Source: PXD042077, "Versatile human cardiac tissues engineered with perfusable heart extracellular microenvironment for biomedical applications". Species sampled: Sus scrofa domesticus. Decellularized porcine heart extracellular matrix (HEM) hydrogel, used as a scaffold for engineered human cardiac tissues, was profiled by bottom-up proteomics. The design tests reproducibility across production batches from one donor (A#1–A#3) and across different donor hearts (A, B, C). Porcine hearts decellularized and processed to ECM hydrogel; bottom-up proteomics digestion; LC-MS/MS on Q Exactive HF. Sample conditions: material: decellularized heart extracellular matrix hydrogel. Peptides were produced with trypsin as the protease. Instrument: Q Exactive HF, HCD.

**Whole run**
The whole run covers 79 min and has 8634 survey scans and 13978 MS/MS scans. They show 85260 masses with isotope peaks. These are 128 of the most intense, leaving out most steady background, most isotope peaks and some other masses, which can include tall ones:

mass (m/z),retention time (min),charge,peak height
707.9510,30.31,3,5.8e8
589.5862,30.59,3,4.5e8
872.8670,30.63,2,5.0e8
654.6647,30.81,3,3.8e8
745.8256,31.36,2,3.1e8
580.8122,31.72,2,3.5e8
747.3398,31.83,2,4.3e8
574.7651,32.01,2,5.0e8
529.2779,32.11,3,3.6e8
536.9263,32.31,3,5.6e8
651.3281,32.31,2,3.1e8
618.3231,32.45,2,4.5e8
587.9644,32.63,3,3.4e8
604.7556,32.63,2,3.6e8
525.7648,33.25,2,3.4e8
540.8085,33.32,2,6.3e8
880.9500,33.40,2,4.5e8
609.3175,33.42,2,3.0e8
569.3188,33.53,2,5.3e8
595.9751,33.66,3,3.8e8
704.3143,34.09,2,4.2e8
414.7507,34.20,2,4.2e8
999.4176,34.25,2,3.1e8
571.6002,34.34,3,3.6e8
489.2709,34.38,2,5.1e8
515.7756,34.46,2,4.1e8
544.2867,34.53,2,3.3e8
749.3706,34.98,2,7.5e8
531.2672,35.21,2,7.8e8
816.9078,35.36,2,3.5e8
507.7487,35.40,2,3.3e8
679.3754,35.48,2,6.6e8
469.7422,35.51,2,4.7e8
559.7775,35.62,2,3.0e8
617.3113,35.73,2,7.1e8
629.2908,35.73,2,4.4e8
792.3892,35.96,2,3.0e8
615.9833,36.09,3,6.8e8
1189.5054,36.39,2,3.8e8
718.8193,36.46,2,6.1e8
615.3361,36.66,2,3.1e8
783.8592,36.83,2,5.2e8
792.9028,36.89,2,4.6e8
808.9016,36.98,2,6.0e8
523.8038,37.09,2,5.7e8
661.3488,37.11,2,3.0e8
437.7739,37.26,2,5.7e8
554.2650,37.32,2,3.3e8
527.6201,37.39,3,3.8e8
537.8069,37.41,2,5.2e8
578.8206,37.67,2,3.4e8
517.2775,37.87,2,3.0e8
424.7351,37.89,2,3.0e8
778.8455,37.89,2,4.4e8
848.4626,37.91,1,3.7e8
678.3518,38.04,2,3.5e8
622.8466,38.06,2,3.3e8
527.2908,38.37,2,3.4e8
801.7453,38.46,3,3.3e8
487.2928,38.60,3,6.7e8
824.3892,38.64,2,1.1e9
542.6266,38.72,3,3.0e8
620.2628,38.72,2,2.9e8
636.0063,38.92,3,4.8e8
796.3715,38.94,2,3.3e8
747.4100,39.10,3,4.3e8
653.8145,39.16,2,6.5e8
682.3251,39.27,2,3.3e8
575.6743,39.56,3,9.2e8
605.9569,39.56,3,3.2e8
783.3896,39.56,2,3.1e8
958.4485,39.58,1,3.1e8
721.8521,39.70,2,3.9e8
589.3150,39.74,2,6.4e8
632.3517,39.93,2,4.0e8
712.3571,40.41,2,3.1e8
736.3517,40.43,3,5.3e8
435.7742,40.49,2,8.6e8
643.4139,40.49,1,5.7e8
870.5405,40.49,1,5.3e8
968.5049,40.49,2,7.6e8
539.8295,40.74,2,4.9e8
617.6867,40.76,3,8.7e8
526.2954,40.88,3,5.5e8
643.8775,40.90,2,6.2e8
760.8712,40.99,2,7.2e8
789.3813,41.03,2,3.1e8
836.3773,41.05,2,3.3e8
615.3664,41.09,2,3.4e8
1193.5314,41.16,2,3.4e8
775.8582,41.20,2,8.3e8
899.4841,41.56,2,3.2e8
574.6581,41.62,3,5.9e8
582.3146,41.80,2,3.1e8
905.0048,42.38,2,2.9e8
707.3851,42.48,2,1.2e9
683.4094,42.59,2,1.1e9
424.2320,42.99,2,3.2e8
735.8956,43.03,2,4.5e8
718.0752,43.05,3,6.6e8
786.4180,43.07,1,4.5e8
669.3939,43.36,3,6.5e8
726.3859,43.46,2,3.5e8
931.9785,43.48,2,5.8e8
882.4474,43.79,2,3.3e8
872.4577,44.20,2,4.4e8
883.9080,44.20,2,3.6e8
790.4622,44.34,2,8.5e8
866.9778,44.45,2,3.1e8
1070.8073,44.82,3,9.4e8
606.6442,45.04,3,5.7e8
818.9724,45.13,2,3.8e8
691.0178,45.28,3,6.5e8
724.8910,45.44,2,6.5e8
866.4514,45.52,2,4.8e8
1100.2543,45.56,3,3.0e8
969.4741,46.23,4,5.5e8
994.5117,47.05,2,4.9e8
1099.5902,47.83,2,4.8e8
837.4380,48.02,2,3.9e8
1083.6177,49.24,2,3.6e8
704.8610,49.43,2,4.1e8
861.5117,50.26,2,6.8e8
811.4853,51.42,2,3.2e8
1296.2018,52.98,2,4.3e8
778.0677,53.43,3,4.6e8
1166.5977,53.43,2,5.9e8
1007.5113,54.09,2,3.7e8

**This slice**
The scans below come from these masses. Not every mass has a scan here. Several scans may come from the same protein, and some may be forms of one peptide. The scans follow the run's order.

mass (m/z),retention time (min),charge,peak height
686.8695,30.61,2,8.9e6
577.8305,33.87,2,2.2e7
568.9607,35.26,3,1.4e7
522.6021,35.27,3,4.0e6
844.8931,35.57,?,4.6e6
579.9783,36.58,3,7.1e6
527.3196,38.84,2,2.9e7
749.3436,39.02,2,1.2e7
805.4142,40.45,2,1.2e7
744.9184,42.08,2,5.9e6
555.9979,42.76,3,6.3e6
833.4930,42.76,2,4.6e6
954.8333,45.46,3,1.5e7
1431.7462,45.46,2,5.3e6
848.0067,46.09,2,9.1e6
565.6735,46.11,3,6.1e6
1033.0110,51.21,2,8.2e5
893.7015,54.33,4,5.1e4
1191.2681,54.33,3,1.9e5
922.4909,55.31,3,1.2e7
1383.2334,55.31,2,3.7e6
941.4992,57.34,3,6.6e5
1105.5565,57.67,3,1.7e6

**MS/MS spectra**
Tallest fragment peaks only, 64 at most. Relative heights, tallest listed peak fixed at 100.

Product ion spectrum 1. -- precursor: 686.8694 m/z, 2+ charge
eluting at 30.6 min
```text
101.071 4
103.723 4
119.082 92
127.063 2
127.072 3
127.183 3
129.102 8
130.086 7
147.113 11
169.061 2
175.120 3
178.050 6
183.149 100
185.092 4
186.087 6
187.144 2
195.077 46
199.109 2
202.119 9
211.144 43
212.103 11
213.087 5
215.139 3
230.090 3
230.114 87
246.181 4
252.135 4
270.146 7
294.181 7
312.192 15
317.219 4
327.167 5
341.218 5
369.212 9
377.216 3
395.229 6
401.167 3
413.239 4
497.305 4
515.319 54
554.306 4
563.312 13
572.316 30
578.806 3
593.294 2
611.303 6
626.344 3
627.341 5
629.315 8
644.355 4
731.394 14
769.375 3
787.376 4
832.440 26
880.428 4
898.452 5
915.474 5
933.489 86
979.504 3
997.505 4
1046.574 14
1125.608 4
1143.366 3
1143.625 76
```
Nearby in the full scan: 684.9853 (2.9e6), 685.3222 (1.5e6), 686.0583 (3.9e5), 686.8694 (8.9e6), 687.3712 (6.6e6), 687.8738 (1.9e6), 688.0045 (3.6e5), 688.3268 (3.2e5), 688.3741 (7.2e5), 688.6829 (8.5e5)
Proposed peptide: TQPITTSEPTAVK (confidence 0.99)
From: Dystrophin (DMD, Q5GN48)
Interpreted peaks: [(147.113, "y1"), (246.181, "y2"), (317.219, "y3"), (515.319, "y5"), (644.355, "y6"), (731.394, "y7"), (832.440, "y8"), (933.489, "y9"), (1046.574, "y10"), (1143.625, "y11"), (572.316, "y11^2+"), (230.114, "b2"), (327.167, "b3"), (129.102, "y1-18"), (130.086, "y1-17"), (497.305, "y5-18"), (627.341, "y6-17"), (915.474, "y9-18"), (1125.608, "y11-18"), (563.312, "y11-18^2+"), (212.103, "b2-18"), (213.087, "b2-17"), (202.119, "a2"), (183.149, "internal PI-28"), (187.144, "internal IT-28"), (199.109, "internal PT"), (211.144, "internal PI"), (215.139, "internal IT"), (252.135, "internal PTA-18"), (270.146, "internal PTA"), (294.181, "internal PIT-18"), (312.192, "internal PIT"), (369.212, "internal PTAV"), (413.239, "internal PITT"), (629.315, "internal PITTSE"), (101.071, "immonium Q")]

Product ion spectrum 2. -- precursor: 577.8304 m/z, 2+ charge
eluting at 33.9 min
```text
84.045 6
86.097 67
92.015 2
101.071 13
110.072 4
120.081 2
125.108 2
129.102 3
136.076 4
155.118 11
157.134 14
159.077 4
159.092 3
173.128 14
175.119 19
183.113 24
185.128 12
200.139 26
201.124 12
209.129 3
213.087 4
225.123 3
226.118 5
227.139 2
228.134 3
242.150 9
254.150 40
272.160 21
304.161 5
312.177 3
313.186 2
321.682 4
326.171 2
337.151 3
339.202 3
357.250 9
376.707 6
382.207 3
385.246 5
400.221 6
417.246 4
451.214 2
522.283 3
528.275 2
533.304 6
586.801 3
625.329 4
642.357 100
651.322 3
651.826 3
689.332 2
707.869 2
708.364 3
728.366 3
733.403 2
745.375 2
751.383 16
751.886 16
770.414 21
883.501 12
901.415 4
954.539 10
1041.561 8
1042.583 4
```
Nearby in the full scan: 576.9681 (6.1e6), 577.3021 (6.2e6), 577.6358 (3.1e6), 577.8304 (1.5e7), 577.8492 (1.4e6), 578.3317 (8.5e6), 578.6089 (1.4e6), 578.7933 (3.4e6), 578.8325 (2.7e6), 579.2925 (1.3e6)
Proposed peptide: LSALQPQIER (confidence 0.99)
From: Dystrophin (DMD, Q5GN48)
Interpreted peaks: [(175.119, "y1"), (304.161, "y2"), (417.246, "y3"), (642.357, "y5"), (321.682, "y5^2+"), (770.414, "y6"), (883.501, "y7"), (954.539, "y8"), (1041.561, "y9"), (201.124, "b2"), (272.160, "b3"), (385.246, "b4"), (400.221, "y3-17"), (528.275, "y4-17"), (625.329, "y5-17"), (376.707, "y6-18^2+"), (183.113, "b2-18"), (254.150, "b3-18"), (173.128, "a2"), (357.250, "a4"), (157.134, "internal AL-28"), (159.077, "internal SA"), (185.128, "internal AL"), (226.118, "internal QP"), (242.150, "internal LQ"), (313.186, "internal ALQ"), (339.202, "internal LQP"), (84.045, "immonium E-18"), (86.097, "immonium L/I"), (101.071, "immonium Q")]

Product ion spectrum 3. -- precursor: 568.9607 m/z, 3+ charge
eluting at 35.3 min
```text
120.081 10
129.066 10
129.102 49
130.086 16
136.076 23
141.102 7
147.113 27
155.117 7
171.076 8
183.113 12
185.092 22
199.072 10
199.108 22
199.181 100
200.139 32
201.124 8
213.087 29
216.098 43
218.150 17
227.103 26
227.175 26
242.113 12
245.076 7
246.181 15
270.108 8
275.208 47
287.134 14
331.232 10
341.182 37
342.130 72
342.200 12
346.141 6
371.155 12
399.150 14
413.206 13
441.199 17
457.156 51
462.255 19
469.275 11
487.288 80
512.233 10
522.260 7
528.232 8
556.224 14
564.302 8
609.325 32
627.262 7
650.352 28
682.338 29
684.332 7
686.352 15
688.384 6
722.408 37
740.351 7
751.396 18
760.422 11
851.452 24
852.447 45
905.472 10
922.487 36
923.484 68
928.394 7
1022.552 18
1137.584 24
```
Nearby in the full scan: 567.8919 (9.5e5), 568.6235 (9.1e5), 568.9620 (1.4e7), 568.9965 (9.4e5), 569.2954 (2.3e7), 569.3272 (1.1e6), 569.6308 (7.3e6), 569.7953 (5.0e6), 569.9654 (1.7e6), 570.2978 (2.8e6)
Proposed peptide: IIDPEDVATTYPDKK (confidence 0.50) or LLDPEDVATTYPDKK (confidence 0.50)
The sequence fits with Ile and with Leu.
From: Dystrophin (DMD, Q5GN48)
Interpreted peaks, assuming the first: [(147.113, "y1"), (275.208, "y2"), (487.288, "y4"), (650.352, "y5"), (751.396, "y6"), (852.447, "y7"), (923.484, "y8"), (1022.552, "y9"), (1137.584, "y10"), (682.338, "y12^2+"), (227.175, "b2"), (342.200, "b3"), (129.102, "y1-18"), (130.086, "y1-17"), (469.275, "y4-18"), (905.472, "y8-18"), (199.181, "a2"), (185.092, "internal DP-28"), (199.108, "internal PE-28"), (213.087, "internal DP"), (227.103, "internal PE"), (245.076, "internal ED"), (341.182, "internal PDK"), (342.130, "internal DPE"), (441.199, "internal PEDV"), (457.156, "internal DPED"), (512.233, "internal PEDVA"), (136.076, "immonium Y")]

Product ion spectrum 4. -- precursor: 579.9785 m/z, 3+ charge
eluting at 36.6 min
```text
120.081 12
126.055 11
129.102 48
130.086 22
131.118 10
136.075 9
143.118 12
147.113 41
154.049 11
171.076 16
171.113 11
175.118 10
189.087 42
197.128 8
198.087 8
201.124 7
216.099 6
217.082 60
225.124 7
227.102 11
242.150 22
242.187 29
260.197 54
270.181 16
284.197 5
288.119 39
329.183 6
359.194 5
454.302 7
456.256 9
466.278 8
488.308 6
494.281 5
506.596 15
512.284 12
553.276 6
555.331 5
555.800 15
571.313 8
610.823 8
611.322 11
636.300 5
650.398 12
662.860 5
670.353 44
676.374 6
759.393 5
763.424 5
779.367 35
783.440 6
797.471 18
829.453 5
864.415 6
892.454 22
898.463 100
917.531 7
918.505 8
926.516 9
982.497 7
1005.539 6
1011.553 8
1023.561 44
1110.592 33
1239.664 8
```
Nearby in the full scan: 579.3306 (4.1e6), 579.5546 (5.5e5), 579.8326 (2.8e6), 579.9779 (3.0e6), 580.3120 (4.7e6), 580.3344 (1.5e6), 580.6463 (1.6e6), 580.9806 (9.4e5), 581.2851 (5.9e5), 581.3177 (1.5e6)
Proposed peptide: SEAVLQSPEFAIYRK (confidence 0.99)
From: Dystrophin (DMD, Q5GN48)
Interpreted peaks: [(147.113, "y1"), (466.278, "y3"), (650.398, "y5"), (797.471, "y6"), (926.516, "y7"), (1023.561, "y8"), (512.284, "y8^2+"), (1110.592, "y9"), (555.800, "y9^2+"), (676.374, "y11^2+"), (217.082, "b2"), (288.119, "b3"), (129.102, "y1-18"), (130.086, "y1-17"), (610.823, "y10-18^2+"), (611.322, "y10-17^2+"), (189.087, "a2"), (284.197, "internal AVL"), (329.183, "internal LQS"), (120.081, "immonium F"), (136.075, "immonium Y")]

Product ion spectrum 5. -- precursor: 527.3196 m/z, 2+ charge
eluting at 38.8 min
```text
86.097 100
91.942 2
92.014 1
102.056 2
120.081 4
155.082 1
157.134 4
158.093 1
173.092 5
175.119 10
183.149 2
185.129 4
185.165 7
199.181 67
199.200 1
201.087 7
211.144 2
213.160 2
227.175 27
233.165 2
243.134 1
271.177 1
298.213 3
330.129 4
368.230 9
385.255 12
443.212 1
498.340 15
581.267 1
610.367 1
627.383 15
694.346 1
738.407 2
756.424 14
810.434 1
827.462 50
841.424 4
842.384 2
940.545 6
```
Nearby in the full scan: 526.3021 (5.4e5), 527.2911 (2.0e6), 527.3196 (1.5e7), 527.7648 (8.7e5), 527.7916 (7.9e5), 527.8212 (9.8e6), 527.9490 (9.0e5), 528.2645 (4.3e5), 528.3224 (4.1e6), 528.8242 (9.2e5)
Proposed peptide: LLAEELPLR (confidence 0.99)
From: Dystrophin (DMD, Q5GN48)
Interpreted peaks: [(175.119, "y1"), (385.255, "y3"), (498.340, "y4"), (627.383, "y5"), (756.424, "y6"), (827.462, "y7"), (940.545, "y8"), (227.175, "b2"), (298.213, "b3"), (158.093, "y1-17"), (271.177, "y2-17"), (368.230, "y3-17"), (810.434, "y7-17"), (199.181, "a2"), (157.134, "internal LA-28"), (173.092, "internal AE-28"), (183.149, "internal LP-28"), (185.129, "internal LA"), (201.087, "internal AE"), (211.144, "internal LP"), (243.134, "internal EL"), (330.129, "internal AEE"), (443.212, "internal LAEE"), (86.097, "immonium L/I"), (102.056, "immonium E")]

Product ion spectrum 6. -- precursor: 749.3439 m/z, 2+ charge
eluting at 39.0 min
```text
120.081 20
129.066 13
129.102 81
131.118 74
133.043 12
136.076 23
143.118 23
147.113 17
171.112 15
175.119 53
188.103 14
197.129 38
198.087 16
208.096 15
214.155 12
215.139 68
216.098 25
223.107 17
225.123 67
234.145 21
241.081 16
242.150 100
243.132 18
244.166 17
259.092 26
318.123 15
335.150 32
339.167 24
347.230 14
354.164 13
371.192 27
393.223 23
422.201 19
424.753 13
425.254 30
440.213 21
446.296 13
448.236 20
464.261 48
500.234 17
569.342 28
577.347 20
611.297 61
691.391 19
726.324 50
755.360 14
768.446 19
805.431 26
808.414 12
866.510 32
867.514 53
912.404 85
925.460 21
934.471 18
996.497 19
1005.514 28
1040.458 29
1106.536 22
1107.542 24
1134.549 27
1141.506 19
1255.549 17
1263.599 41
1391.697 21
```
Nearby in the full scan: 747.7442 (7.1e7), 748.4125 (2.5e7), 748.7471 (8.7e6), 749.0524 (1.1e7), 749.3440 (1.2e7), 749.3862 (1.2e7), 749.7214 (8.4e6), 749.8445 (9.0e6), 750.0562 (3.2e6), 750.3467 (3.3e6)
Proposed peptide: ELNTQWDYIC[+57.0215]R (confidence 0.99)
From: Dystrophin (DMD, Q5GN48)
Interpreted peaks: [(175.119, "y1"), (335.150, "y2"), (448.236, "y3"), (611.297, "y4"), (726.324, "y5"), (912.404, "y6"), (1040.458, "y7"), (1141.506, "y8"), (1255.549, "y9"), (243.132, "b2"), (318.123, "y2-17"), (225.123, "b2-18"), (339.167, "b3-18"), (440.213, "b4-18"), (215.139, "a2"), (133.043, "immonium C(cam)"), (136.076, "immonium Y")]

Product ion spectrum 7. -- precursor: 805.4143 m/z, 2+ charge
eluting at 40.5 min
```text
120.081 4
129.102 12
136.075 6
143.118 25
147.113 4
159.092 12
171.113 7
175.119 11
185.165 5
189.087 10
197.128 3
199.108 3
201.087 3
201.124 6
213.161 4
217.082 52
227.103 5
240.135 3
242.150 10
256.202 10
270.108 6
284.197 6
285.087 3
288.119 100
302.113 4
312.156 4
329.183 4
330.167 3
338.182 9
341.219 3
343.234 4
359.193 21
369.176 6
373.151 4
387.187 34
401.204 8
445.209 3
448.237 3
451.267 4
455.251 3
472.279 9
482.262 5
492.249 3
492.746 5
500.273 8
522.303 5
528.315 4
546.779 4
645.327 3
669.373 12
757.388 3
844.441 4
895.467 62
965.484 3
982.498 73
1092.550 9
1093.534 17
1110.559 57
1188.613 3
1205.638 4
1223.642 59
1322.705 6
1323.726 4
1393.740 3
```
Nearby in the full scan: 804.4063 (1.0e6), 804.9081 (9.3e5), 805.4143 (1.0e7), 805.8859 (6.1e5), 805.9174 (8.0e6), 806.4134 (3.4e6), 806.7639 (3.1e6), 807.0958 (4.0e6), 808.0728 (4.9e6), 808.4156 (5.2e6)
Against scan 4, this peptide measures about 128.10 Da lighter. Shared peaks include scan 4's b2 and b3. Moved by the same mass, divided by the ion's charge: that scan's y3 to 338.182 (y2 here), y5 to 522.303 (y4 here), y6 to 669.373 (y5 here), y8 to 895.467 (y7 here), y8^2+ to 448.237 (y7^2+ here).
Proposed peptide: SEAVLQSPEFAIYR (confidence 0.99)
From: Dystrophin (DMD, Q5GN48)
Interpreted peaks: [(175.119, "y1"), (338.182, "y2"), (451.267, "y3"), (522.303, "y4"), (669.373, "y5"), (895.467, "y7"), (448.237, "y7^2+"), (982.498, "y8"), (1110.559, "y9"), (1223.642, "y10"), (1322.705, "y11"), (1393.740, "y12"), (217.082, "b2"), (288.119, "b3"), (387.187, "b4"), (500.273, "b5"), (1092.550, "y9-18"), (1093.534, "y9-17"), (546.779, "y9-18^2+"), (1205.638, "y10-18"), (270.108, "b3-18"), (369.176, "b4-18"), (482.262, "b5-18"), (189.087, "a2"), (359.193, "a4"), (472.279, "a5"), (143.118, "internal AV-28"), (171.113, "internal AV"), (185.165, "internal VL-28"), (199.108, "internal PE-28"), (201.087, "internal EA"), (213.161, "internal VL"), (227.103, "internal PE"), (242.150, "internal LQ"), (284.197, "internal AVL"), (329.183, "internal LQS"), (341.219, "internal VLQ"), (445.209, "internal PEFA"), (120.081, "immonium F"), (136.075, "immonium Y")]

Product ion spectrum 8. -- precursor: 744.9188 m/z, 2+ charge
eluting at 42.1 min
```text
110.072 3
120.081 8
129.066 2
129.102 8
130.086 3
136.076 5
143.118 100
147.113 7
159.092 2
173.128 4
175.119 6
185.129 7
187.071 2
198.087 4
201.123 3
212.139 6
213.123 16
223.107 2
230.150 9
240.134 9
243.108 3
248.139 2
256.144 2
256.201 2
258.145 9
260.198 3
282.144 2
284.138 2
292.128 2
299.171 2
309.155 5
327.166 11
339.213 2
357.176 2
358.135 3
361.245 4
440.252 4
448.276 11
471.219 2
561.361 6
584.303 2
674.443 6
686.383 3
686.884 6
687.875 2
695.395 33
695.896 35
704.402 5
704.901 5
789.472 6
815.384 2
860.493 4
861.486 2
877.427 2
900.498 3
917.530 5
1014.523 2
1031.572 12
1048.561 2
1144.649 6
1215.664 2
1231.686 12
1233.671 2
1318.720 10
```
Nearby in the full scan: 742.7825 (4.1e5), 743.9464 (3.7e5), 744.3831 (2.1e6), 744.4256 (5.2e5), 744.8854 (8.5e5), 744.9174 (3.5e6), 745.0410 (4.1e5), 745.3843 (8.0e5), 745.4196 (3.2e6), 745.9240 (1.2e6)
Proposed peptide: [+57.0215]-LSSLNQDLLSTLK (confidence 0.85)
From: Dystrophin (DMD, Q5GN48)
Interpreted peaks: [(147.113, "y1"), (260.198, "y2"), (361.245, "y3"), (448.276, "y4"), (561.361, "y5"), (674.443, "y6"), (789.472, "y7"), (917.530, "y8"), (1031.572, "y9"), (1144.649, "y10"), (1231.686, "y11"), (1318.720, "y12"), (258.145, "b2"), (815.384, "b7"), (129.102, "y1-18"), (130.086, "y1-17"), (900.498, "y8-17"), (240.134, "b2-18"), (327.166, "b3-18"), (440.252, "b4-18"), (143.118, "a1"), (230.150, "a2"), (173.128, "internal SL-28"), (201.123, "internal SL"), (243.108, "internal NQ"), (357.176, "internal QDL"), (358.135, "internal NQD"), (471.219, "internal LNQD")]

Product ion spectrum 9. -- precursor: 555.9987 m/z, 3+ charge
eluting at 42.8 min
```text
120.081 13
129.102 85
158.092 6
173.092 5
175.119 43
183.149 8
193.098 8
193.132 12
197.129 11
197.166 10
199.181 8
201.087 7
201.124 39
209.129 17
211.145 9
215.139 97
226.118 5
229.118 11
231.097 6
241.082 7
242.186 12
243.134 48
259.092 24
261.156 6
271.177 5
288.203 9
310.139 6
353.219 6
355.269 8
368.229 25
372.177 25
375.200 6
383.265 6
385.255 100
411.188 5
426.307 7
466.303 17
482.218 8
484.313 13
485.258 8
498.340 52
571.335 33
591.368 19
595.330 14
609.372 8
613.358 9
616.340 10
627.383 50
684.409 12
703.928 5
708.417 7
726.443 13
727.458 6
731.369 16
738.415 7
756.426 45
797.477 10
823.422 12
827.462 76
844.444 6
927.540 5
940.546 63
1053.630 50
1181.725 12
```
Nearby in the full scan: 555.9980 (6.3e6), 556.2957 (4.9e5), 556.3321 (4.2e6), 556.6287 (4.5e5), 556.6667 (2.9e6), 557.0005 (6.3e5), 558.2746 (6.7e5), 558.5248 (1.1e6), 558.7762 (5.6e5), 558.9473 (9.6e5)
Against scan 5, this peptide measures about 612.35 Da heavier. The peaks in common include scan 5's y1, y3, y4, y5, y6, y7 and y8.
Proposed peptide: LEEIKLLAEELPLR (confidence 0.99)
From: Dystrophin (DMD, Q5GN48)
Interpreted peaks: [(175.119, "y1"), (288.203, "y2"), (385.255, "y3"), (193.132, "y3^2+"), (498.340, "y4"), (627.383, "y5"), (756.426, "y6"), (827.462, "y7"), (940.546, "y8"), (1053.630, "y9"), (1181.725, "y10"), (591.368, "y10^2+"), (243.134, "b2"), (372.177, "b3"), (485.258, "b4"), (613.358, "b5"), (726.443, "b6"), (158.092, "y1-17"), (271.177, "y2-17"), (368.229, "y3-17"), (609.372, "y5-18"), (738.415, "y6-18"), (215.139, "a2"), (173.092, "internal AE-28"), (183.149, "internal LP-28"), (201.087, "internal AE"), (211.145, "internal LP"), (231.097, "internal EE-28"), (241.082, "internal EE-18"), (242.186, "internal IK"), (259.092, "internal EE"), (355.269, "internal IKL"), (426.307, "internal KLLA"), (484.313, "internal EIKL")]

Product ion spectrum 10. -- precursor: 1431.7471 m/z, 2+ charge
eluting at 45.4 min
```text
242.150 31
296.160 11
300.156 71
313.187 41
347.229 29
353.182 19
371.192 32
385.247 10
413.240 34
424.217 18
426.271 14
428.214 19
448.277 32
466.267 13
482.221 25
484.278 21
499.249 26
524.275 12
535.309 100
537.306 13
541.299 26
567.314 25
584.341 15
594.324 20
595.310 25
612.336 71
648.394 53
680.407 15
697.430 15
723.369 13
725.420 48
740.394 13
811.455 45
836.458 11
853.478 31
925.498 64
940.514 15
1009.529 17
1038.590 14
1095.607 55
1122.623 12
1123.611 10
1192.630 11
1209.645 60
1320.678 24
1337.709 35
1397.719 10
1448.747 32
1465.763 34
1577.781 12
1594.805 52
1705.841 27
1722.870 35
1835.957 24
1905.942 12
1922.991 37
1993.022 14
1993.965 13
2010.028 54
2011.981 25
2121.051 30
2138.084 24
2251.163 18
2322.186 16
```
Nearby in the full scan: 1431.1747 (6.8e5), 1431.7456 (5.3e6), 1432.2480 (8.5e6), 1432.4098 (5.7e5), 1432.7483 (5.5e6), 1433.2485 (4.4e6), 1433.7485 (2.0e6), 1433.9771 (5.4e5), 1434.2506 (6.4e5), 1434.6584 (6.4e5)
Proposed peptide: LGELQALQSSLQEQQNGLNYLSTTVK (confidence 0.99)
From: Dystrophin (DMD, Q5GN48)
Interpreted peaks: [(347.229, "y3"), (448.277, "y4"), (535.309, "y5"), (648.394, "y6"), (811.455, "y7"), (925.498, "y8"), (1038.590, "y9"), (1095.607, "y10"), (1209.645, "y11"), (1337.709, "y12"), (1465.763, "y13"), (1594.805, "y14"), (1722.870, "y15"), (1835.957, "y16"), (1922.991, "y17"), (2010.028, "y18"), (2138.084, "y19"), (2251.163, "y20"), (2322.186, "y21"), (300.156, "b3"), (413.240, "b4"), (541.299, "b5"), (612.336, "b6"), (725.420, "b7"), (853.478, "b8"), (940.514, "b9"), (1397.719, "b13"), (1192.630, "y11-17"), (1320.678, "y12-17"), (1448.747, "y13-17"), (1577.781, "y14-17"), (1705.841, "y15-17"), (1905.942, "y17-17"), (2121.051, "y19-17"), (524.275, "b5-17"), (594.324, "b6-18"), (595.310, "b6-17"), (836.458, "b8-17"), (1009.529, "b10-18"), (1122.623, "b11-18"), (1123.611, "b11-17"), (385.247, "a4"), (584.341, "a6"), (242.150, "internal LQ"), (313.187, "internal LQA"), (353.182, "internal ELQ-18"), (371.192, "internal ELQ"), (426.271, "internal LQAL"), (428.214, "internal GELQ"), (499.249, "internal LQEQ")]

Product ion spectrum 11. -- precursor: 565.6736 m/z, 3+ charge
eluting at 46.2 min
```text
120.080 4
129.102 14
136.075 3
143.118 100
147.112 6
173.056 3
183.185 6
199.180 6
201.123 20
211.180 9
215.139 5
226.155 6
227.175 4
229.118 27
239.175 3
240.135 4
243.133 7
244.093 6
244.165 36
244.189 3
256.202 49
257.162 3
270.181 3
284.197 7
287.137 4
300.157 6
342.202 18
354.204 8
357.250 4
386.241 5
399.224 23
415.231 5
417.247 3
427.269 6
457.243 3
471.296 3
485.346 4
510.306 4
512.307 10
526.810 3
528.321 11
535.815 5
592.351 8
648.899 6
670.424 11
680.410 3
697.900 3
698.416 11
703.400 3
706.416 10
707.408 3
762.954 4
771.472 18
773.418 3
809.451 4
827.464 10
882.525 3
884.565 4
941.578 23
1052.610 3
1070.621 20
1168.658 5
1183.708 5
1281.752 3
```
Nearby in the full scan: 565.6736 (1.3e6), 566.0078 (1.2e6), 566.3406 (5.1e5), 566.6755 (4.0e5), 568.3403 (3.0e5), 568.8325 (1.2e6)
Proposed peptide: [+57.0215]-LLDLLEGLTGQKLPK (confidence 0.85)
From: Dystrophin (DMD, Q5GN48)
Interpreted peaks: [(147.112, "y1"), (244.165, "y2"), (357.250, "y3"), (485.346, "y4"), (670.424, "y6"), (771.472, "y7"), (386.241, "y7^2+"), (884.565, "y8"), (941.578, "y9"), (471.296, "y9^2+"), (1070.621, "y10"), (535.815, "y10^2+"), (1183.708, "y11"), (592.351, "y11^2+"), (648.899, "y12^2+"), (706.416, "y13^2+"), (762.954, "y14^2+"), (284.197, "b2"), (399.224, "b3"), (512.307, "b4"), (129.102, "y1-18"), (226.155, "y2-18"), (1052.610, "y10-18"), (526.810, "y10-18^2+"), (697.900, "y13-17^2+"), (143.118, "a1"), (256.202, "a2"), (199.180, "internal LL-28"), (201.123, "internal LD-28"), (215.139, "internal LT"), (227.175, "internal LL"), (229.118, "internal LD"), (243.133, "internal LE"), (257.162, "internal QK"), (287.137, "internal TGQ"), (300.157, "internal LEG"), (342.202, "internal LDL"), (415.231, "internal TGQK"), (427.269, "internal GQKL")]

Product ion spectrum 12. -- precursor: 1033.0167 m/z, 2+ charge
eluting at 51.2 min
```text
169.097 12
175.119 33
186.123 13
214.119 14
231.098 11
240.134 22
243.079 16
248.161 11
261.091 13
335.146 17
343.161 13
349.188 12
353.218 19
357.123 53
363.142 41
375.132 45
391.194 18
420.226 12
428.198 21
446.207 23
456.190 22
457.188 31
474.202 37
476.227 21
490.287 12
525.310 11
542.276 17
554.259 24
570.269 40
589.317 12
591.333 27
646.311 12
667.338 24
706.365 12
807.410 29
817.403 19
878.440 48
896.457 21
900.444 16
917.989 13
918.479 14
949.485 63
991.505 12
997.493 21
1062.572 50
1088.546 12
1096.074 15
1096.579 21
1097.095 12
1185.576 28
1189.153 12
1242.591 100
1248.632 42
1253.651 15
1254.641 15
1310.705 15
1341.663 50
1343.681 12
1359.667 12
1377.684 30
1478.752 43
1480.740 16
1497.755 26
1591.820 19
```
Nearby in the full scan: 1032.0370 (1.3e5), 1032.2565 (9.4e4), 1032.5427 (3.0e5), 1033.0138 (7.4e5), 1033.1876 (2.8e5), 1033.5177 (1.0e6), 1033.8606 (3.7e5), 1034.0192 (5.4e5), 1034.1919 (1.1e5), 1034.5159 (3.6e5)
Proposed peptide: EMNVLTEWLAATDTELTK (confidence 0.99)
From: Dystrophin (DMD, Q5GN48)
Interpreted peaks: [(248.161, "y2"), (490.287, "y4"), (591.333, "y5"), (706.365, "y6"), (807.410, "y7"), (878.440, "y8"), (949.485, "y9"), (1062.572, "y10"), (1248.632, "y11"), (1377.684, "y12"), (1478.752, "y13"), (1591.820, "y14"), (261.091, "b2"), (375.132, "b3"), (474.202, "b4"), (1359.667, "b12"), (243.079, "b2-18"), (357.123, "b3-18"), (456.190, "b4-18"), (570.269, "b5-17"), (1341.663, "b12-18"), (446.207, "a4"), (186.123, "internal NV-28"), (214.119, "internal NV"), (231.098, "internal TE")]
Apparently also in the isolation window: GC[+57.0215]PAALPLSNLYETLGVVGSTTTQLYTDR, 3+, precursor 1033.19. Ions: y1 175.119, y3 391.194, b5 457.188, y4 554.259, y5 667.338, y8 997.493, y10 1185.576, y11 1242.591, y14 1497.755

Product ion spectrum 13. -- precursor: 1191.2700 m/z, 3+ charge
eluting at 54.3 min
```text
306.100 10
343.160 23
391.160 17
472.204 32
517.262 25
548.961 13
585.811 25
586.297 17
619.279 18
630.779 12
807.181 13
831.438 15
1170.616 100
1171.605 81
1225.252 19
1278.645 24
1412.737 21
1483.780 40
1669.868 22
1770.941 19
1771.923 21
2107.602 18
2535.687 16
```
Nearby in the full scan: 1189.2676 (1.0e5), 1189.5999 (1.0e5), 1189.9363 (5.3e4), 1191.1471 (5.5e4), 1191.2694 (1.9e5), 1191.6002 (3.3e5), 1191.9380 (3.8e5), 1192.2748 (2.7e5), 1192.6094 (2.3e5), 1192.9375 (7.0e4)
Proposed peptide: DLNEFVLWLEEADNITSVALEPGNEQQLKEK (confidence 0.90)
From: Dystrophin (DMD, Q5GN48)
Interpreted peaks: [(1170.616, "y10"), (585.811, "y10^2+"), (1412.737, "y12"), (1483.780, "y13"), (1669.868, "y15"), (1770.941, "y16"), (343.160, "b3"), (472.204, "b4"), (619.279, "b5"), (831.438, "b7"), (391.160, "internal NEF")]

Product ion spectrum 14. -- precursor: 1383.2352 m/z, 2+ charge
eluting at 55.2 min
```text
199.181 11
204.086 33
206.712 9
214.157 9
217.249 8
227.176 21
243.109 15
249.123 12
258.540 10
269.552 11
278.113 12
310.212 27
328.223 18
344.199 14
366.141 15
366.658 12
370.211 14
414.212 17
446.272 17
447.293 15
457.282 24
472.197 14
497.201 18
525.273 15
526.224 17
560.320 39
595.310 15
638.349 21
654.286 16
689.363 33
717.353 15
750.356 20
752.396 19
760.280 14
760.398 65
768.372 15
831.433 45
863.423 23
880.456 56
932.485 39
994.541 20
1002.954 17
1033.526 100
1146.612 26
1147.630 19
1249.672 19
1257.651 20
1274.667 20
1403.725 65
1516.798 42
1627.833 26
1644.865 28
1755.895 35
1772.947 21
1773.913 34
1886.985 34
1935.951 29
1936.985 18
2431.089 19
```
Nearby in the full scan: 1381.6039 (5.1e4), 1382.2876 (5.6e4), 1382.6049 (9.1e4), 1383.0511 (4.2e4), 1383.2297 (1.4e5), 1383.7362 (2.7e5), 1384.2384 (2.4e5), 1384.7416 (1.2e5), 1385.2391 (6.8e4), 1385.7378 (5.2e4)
Proposed peptide: IITFYNQLQQLEQITTAAENWLK (confidence 0.99)
From: Dystrophin (DMD, Q5GN48)
Interpreted peaks: [(446.272, "y3"), (560.320, "y4"), (689.363, "y5"), (760.398, "y6"), (831.433, "y7"), (932.485, "y8"), (1033.526, "y9"), (1146.612, "y10"), (1274.667, "y11"), (1403.725, "y12"), (1516.798, "y13"), (1644.865, "y14"), (227.176, "b2"), (328.223, "b3"), (638.349, "b5"), (752.396, "b6"), (880.456, "b7"), (1249.672, "b10"), (1257.651, "y11-17"), (1627.833, "y14-17"), (1755.895, "y15-17"), (310.212, "b3-18"), (457.282, "b4-18"), (863.423, "b7-17"), (199.181, "a2"), (243.109, "internal NQ"), (249.123, "internal TF"), (278.113, "internal YN"), (370.211, "internal QLQ"), (414.212, "internal NWL"), (525.273, "internal ITFY")]

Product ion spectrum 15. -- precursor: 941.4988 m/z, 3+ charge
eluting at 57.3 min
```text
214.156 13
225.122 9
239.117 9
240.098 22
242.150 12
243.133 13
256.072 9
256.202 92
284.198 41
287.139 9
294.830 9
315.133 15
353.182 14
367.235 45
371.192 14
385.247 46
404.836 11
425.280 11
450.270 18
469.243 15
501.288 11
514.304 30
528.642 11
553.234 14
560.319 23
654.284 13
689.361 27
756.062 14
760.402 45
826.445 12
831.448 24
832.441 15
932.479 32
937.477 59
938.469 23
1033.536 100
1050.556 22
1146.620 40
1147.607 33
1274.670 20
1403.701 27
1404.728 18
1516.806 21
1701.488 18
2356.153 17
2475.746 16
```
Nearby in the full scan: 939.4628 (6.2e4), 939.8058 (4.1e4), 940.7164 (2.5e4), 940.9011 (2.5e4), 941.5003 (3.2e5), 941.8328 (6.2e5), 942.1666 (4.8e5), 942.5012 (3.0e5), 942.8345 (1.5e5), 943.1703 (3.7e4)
Relative to scan 14, this peptide measures about 57.02 Da heavier. Recurring here: scan 14's y6, y7, y8, y9, y10, y11, y12 and y13. Shifted by that mass: that scan's b2 to 284.198, b3 to 385.247, b7 to 937.477.
Proposed peptide: [+57.0215]-IITFYNQLQQLEQITTAAENWLK (confidence 0.75)
From: Dystrophin (DMD, Q5GN48), if the peptide is right
Interpreted peaks: [(560.319, "y4"), (689.361, "y5"), (760.402, "y6"), (831.448, "y7"), (932.479, "y8"), (1033.536, "y9"), (1146.620, "y10"), (1274.670, "y11"), (1403.701, "y12"), (1516.806, "y13"), (284.198, "b2"), (385.247, "b3"), (937.477, "b7"), (1050.556, "b8"), (367.235, "b3-18"), (514.304, "b4-18"), (256.202, "a2"), (214.156, "internal QL-28"), (225.122, "internal LE-18"), (242.150, "internal QL"), (243.133, "internal LE"), (315.133, "internal AEN"), (353.182, "internal QLE-18"), (371.192, "internal QLE")]

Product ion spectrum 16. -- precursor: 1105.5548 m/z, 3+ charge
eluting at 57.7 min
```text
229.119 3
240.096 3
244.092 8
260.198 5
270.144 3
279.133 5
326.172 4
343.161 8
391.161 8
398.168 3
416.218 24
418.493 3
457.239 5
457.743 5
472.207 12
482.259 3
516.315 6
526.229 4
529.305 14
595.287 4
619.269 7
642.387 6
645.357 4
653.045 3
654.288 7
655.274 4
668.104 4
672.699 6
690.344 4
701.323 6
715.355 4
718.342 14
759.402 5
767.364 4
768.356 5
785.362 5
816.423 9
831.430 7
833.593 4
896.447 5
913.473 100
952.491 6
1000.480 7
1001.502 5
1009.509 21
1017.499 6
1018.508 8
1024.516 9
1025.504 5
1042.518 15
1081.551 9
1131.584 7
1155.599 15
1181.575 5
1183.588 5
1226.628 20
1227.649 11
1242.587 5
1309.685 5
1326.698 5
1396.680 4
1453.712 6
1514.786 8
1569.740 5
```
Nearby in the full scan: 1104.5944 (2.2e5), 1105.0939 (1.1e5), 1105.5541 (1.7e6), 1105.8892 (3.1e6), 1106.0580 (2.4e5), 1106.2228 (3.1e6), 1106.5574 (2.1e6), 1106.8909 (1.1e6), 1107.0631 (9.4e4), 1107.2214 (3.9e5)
Relative to scan 13, the neutral mass is about 257.15 Da lighter. The peaks in common include scan 13's b3, b4, b5 and b7. Moved by the same mass, divided by the ion's charge: scan 13's y10 to 913.473 (y8 here), y10^2+ to 457.239 (y8^2+ here), y12 to 1155.599 (y10 here), y13 to 1226.628 (y11 here).
Proposed peptide: DLNEFVLWLEEADNITSVALEPGNEQQLK (confidence 0.99)
From: Dystrophin (DMD, Q5GN48)
Interpreted peaks: [(260.198, "y2"), (516.315, "y4"), (645.357, "y5"), (759.402, "y6"), (816.423, "y7"), (913.473, "y8"), (457.239, "y8^2+"), (1042.518, "y9"), (1155.599, "y10"), (1226.628, "y11"), (229.119, "b2"), (343.161, "b3"), (472.207, "b4"), (619.269, "b5"), (718.342, "b6"), (831.430, "b7"), (1017.499, "b8"), (896.447, "y8-17"), (1024.516, "y9-18"), (1025.504, "y9-17"), (701.323, "b6-17"), (1000.480, "b8-17"), (1242.587, "b10-17"), (690.344, "a6"), (244.092, "internal NE"), (391.161, "internal NEF"), (398.168, "internal EPGN"), (526.229, "internal PGNEQ"), (654.288, "internal PGNEQQ"), (457.743, "y8^2+ M+1"), (1018.508, "b8 M+1")]

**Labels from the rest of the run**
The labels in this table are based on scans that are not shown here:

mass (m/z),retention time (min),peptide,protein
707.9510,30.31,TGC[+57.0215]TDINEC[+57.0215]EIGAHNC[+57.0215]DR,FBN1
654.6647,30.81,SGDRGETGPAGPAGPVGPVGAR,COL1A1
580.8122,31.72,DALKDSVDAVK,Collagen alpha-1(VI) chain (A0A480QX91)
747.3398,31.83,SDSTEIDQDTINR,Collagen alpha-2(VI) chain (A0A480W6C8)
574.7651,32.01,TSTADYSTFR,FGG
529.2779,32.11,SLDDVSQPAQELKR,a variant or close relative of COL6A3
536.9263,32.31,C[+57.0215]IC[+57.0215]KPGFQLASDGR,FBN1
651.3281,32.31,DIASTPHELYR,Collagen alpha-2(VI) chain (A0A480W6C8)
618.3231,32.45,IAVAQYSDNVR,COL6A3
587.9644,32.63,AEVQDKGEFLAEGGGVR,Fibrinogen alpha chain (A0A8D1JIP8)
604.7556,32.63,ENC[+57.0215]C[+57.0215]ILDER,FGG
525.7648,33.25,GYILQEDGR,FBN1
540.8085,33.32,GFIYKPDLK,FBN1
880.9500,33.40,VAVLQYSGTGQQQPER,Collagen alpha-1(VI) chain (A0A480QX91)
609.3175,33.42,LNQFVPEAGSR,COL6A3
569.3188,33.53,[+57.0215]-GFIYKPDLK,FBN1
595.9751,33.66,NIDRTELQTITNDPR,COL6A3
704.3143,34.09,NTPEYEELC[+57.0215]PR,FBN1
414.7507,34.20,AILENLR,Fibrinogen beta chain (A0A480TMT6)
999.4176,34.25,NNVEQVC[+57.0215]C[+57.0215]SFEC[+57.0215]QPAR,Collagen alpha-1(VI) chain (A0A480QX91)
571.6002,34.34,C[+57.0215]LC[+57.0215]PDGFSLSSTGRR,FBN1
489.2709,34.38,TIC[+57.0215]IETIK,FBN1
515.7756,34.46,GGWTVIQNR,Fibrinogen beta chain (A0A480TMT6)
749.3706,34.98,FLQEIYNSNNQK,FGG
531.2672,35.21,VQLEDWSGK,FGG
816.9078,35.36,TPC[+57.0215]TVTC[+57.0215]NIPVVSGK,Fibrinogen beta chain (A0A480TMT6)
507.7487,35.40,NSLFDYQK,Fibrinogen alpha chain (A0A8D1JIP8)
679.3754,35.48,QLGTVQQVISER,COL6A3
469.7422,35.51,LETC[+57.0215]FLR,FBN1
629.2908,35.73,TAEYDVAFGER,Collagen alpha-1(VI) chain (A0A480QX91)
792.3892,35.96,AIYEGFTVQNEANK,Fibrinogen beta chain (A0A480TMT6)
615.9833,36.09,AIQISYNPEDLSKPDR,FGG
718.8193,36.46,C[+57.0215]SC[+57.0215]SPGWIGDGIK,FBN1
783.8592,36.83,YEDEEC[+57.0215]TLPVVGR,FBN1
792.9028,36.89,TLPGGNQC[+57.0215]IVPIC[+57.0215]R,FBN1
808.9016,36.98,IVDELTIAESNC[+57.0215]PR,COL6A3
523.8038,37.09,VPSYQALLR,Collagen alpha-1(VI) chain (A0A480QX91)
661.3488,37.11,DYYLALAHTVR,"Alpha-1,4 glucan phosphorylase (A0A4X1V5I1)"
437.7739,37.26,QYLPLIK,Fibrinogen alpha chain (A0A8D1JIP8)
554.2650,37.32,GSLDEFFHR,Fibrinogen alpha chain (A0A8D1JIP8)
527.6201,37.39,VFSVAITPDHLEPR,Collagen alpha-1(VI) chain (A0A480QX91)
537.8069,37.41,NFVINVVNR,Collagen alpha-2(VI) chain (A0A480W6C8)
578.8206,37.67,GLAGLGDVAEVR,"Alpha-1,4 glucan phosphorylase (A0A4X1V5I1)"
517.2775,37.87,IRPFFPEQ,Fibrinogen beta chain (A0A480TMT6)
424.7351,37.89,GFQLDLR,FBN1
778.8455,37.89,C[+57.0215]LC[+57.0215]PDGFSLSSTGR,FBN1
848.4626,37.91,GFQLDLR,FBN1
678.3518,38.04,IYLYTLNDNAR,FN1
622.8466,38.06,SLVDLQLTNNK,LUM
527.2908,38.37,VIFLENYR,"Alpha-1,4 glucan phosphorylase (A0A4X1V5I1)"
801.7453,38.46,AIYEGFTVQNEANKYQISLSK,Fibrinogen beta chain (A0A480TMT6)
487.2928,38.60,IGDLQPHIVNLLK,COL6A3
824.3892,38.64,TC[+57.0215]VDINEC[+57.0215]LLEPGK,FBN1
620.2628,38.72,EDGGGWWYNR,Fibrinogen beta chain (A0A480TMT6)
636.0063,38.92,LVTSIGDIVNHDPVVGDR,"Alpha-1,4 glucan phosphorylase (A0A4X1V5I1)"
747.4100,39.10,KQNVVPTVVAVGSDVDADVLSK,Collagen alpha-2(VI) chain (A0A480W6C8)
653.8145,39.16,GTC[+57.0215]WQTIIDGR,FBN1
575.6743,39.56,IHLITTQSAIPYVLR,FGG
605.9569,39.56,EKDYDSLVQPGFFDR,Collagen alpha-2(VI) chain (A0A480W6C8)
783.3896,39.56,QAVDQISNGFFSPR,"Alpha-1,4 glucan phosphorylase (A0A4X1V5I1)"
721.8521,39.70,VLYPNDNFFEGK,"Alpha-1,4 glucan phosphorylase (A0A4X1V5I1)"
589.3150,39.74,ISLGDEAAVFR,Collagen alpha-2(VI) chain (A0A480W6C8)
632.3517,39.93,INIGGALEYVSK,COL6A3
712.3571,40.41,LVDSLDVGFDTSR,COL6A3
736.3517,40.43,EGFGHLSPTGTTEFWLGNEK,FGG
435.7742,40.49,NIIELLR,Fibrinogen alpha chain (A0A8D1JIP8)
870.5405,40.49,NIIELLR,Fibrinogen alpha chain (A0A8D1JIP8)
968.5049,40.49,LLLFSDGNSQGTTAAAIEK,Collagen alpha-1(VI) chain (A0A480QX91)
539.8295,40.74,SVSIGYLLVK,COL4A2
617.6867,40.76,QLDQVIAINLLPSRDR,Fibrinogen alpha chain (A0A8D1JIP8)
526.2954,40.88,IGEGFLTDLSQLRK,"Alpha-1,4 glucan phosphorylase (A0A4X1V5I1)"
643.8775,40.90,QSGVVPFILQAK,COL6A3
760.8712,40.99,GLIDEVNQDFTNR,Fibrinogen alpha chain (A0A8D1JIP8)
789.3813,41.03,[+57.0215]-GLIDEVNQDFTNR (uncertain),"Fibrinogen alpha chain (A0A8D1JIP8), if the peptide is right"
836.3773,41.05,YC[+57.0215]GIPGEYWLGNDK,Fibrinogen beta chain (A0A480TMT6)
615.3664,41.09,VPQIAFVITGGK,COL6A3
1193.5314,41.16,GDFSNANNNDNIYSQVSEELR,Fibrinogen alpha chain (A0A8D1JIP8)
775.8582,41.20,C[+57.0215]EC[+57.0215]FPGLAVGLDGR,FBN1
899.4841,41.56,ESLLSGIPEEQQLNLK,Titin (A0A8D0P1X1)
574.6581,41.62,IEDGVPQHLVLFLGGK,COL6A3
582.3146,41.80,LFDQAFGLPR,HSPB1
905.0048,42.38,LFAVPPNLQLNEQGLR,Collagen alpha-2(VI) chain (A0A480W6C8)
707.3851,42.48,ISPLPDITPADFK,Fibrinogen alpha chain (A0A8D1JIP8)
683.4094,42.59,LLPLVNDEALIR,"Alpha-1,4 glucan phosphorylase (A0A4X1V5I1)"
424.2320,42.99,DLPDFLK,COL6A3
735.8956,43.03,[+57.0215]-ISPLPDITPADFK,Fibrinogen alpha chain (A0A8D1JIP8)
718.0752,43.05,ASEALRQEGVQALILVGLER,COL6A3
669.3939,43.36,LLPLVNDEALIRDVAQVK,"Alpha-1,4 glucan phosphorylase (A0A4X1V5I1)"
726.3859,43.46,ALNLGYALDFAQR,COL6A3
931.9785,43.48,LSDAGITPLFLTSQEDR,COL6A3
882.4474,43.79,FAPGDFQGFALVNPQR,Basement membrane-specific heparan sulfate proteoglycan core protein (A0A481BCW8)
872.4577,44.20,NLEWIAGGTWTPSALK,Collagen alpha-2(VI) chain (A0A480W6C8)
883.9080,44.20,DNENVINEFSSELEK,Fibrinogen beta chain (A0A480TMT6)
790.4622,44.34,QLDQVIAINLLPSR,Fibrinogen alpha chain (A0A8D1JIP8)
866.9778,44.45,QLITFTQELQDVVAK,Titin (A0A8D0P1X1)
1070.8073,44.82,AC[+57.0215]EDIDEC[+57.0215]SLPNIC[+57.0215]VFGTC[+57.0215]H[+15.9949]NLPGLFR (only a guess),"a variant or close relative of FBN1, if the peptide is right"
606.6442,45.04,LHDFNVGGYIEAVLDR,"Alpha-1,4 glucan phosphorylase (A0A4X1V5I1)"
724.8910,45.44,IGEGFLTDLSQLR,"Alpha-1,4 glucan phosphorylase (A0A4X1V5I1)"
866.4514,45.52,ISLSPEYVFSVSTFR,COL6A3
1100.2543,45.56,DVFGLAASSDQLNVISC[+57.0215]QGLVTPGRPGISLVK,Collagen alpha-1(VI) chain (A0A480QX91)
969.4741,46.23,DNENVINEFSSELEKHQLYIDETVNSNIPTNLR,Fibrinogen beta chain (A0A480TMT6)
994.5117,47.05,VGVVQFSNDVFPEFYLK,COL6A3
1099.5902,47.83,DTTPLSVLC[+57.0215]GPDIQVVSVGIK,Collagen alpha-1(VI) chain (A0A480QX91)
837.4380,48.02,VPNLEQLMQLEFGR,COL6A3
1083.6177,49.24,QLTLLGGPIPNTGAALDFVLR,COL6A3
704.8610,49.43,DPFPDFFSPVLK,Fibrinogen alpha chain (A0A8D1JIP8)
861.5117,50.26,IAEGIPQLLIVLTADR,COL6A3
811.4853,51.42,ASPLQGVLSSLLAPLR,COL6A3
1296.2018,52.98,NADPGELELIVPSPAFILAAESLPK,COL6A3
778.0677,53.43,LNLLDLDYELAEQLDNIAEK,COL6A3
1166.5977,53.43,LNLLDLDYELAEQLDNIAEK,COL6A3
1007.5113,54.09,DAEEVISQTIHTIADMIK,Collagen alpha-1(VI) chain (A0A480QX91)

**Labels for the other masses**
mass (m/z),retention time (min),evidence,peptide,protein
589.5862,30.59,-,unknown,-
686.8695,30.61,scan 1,TQPITTSEPTAVK,DMD
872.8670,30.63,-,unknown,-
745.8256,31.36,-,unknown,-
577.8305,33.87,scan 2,LSALQPQIER,DMD
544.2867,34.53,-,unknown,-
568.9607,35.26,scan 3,IIDPEDVATTYPDKK (I or L uncertain),DMD
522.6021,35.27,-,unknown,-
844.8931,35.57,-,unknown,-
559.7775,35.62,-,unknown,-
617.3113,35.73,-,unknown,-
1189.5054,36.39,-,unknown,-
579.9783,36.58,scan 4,SEAVLQSPEFAIYRK,DMD
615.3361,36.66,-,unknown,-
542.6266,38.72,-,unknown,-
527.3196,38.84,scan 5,LLAEELPLR,DMD
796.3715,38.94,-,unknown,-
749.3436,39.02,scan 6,ELNTQWDYIC[+57.0215]R,DMD
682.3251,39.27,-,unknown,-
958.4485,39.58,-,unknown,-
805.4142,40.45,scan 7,SEAVLQSPEFAIYR,DMD
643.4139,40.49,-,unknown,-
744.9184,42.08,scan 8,[+57.0215]-LSSLNQDLLSTLK,DMD
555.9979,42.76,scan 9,LEEIKLLAEELPLR,DMD
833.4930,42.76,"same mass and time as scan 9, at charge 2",LEEIKLLAEELPLR,DMD
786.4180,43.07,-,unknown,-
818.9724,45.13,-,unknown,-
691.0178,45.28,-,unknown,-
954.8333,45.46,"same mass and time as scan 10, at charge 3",LGELQALQSSLQEQQNGLNYLSTTVK,DMD
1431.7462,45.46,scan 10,LGELQALQSSLQEQQNGLNYLSTTVK,DMD
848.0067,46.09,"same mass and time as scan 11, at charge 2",[+57.0215]-LLDLLEGLTGQKLPK,DMD
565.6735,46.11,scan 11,[+57.0215]-LLDLLEGLTGQKLPK,DMD
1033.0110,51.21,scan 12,EMNVLTEWLAATDTELTK,DMD
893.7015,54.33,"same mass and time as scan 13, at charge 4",DLNEFVLWLEEADNITSVALEPGNEQQLKEK,DMD
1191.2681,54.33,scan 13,DLNEFVLWLEEADNITSVALEPGNEQQLKEK,DMD
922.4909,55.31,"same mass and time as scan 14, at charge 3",IITFYNQLQQLEQITTAAENWLK,DMD
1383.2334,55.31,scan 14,IITFYNQLQQLEQITTAAENWLK,DMD
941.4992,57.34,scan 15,[+57.0215]-IITFYNQLQQLEQITTAAENWLK (uncertain),"DMD, if the peptide is right"
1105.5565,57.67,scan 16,DLNEFVLWLEEADNITSVALEPGNEQQLK,DMD

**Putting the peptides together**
- Scans 1, 2, 3, 4, 5, 6, 7, 8, 9, 10, 11, 12, 13, 14 and 16: 15 peptides of Dystrophin (DMD, Q5GN48). These scans cover residues 46-60, 208-222, 616-628, 734-748, 828-863, 876-885, 975-1000, 1129-1139, 1575-1592 and 2215-2259 of its 3674 residues. Scan 15 may belong here too.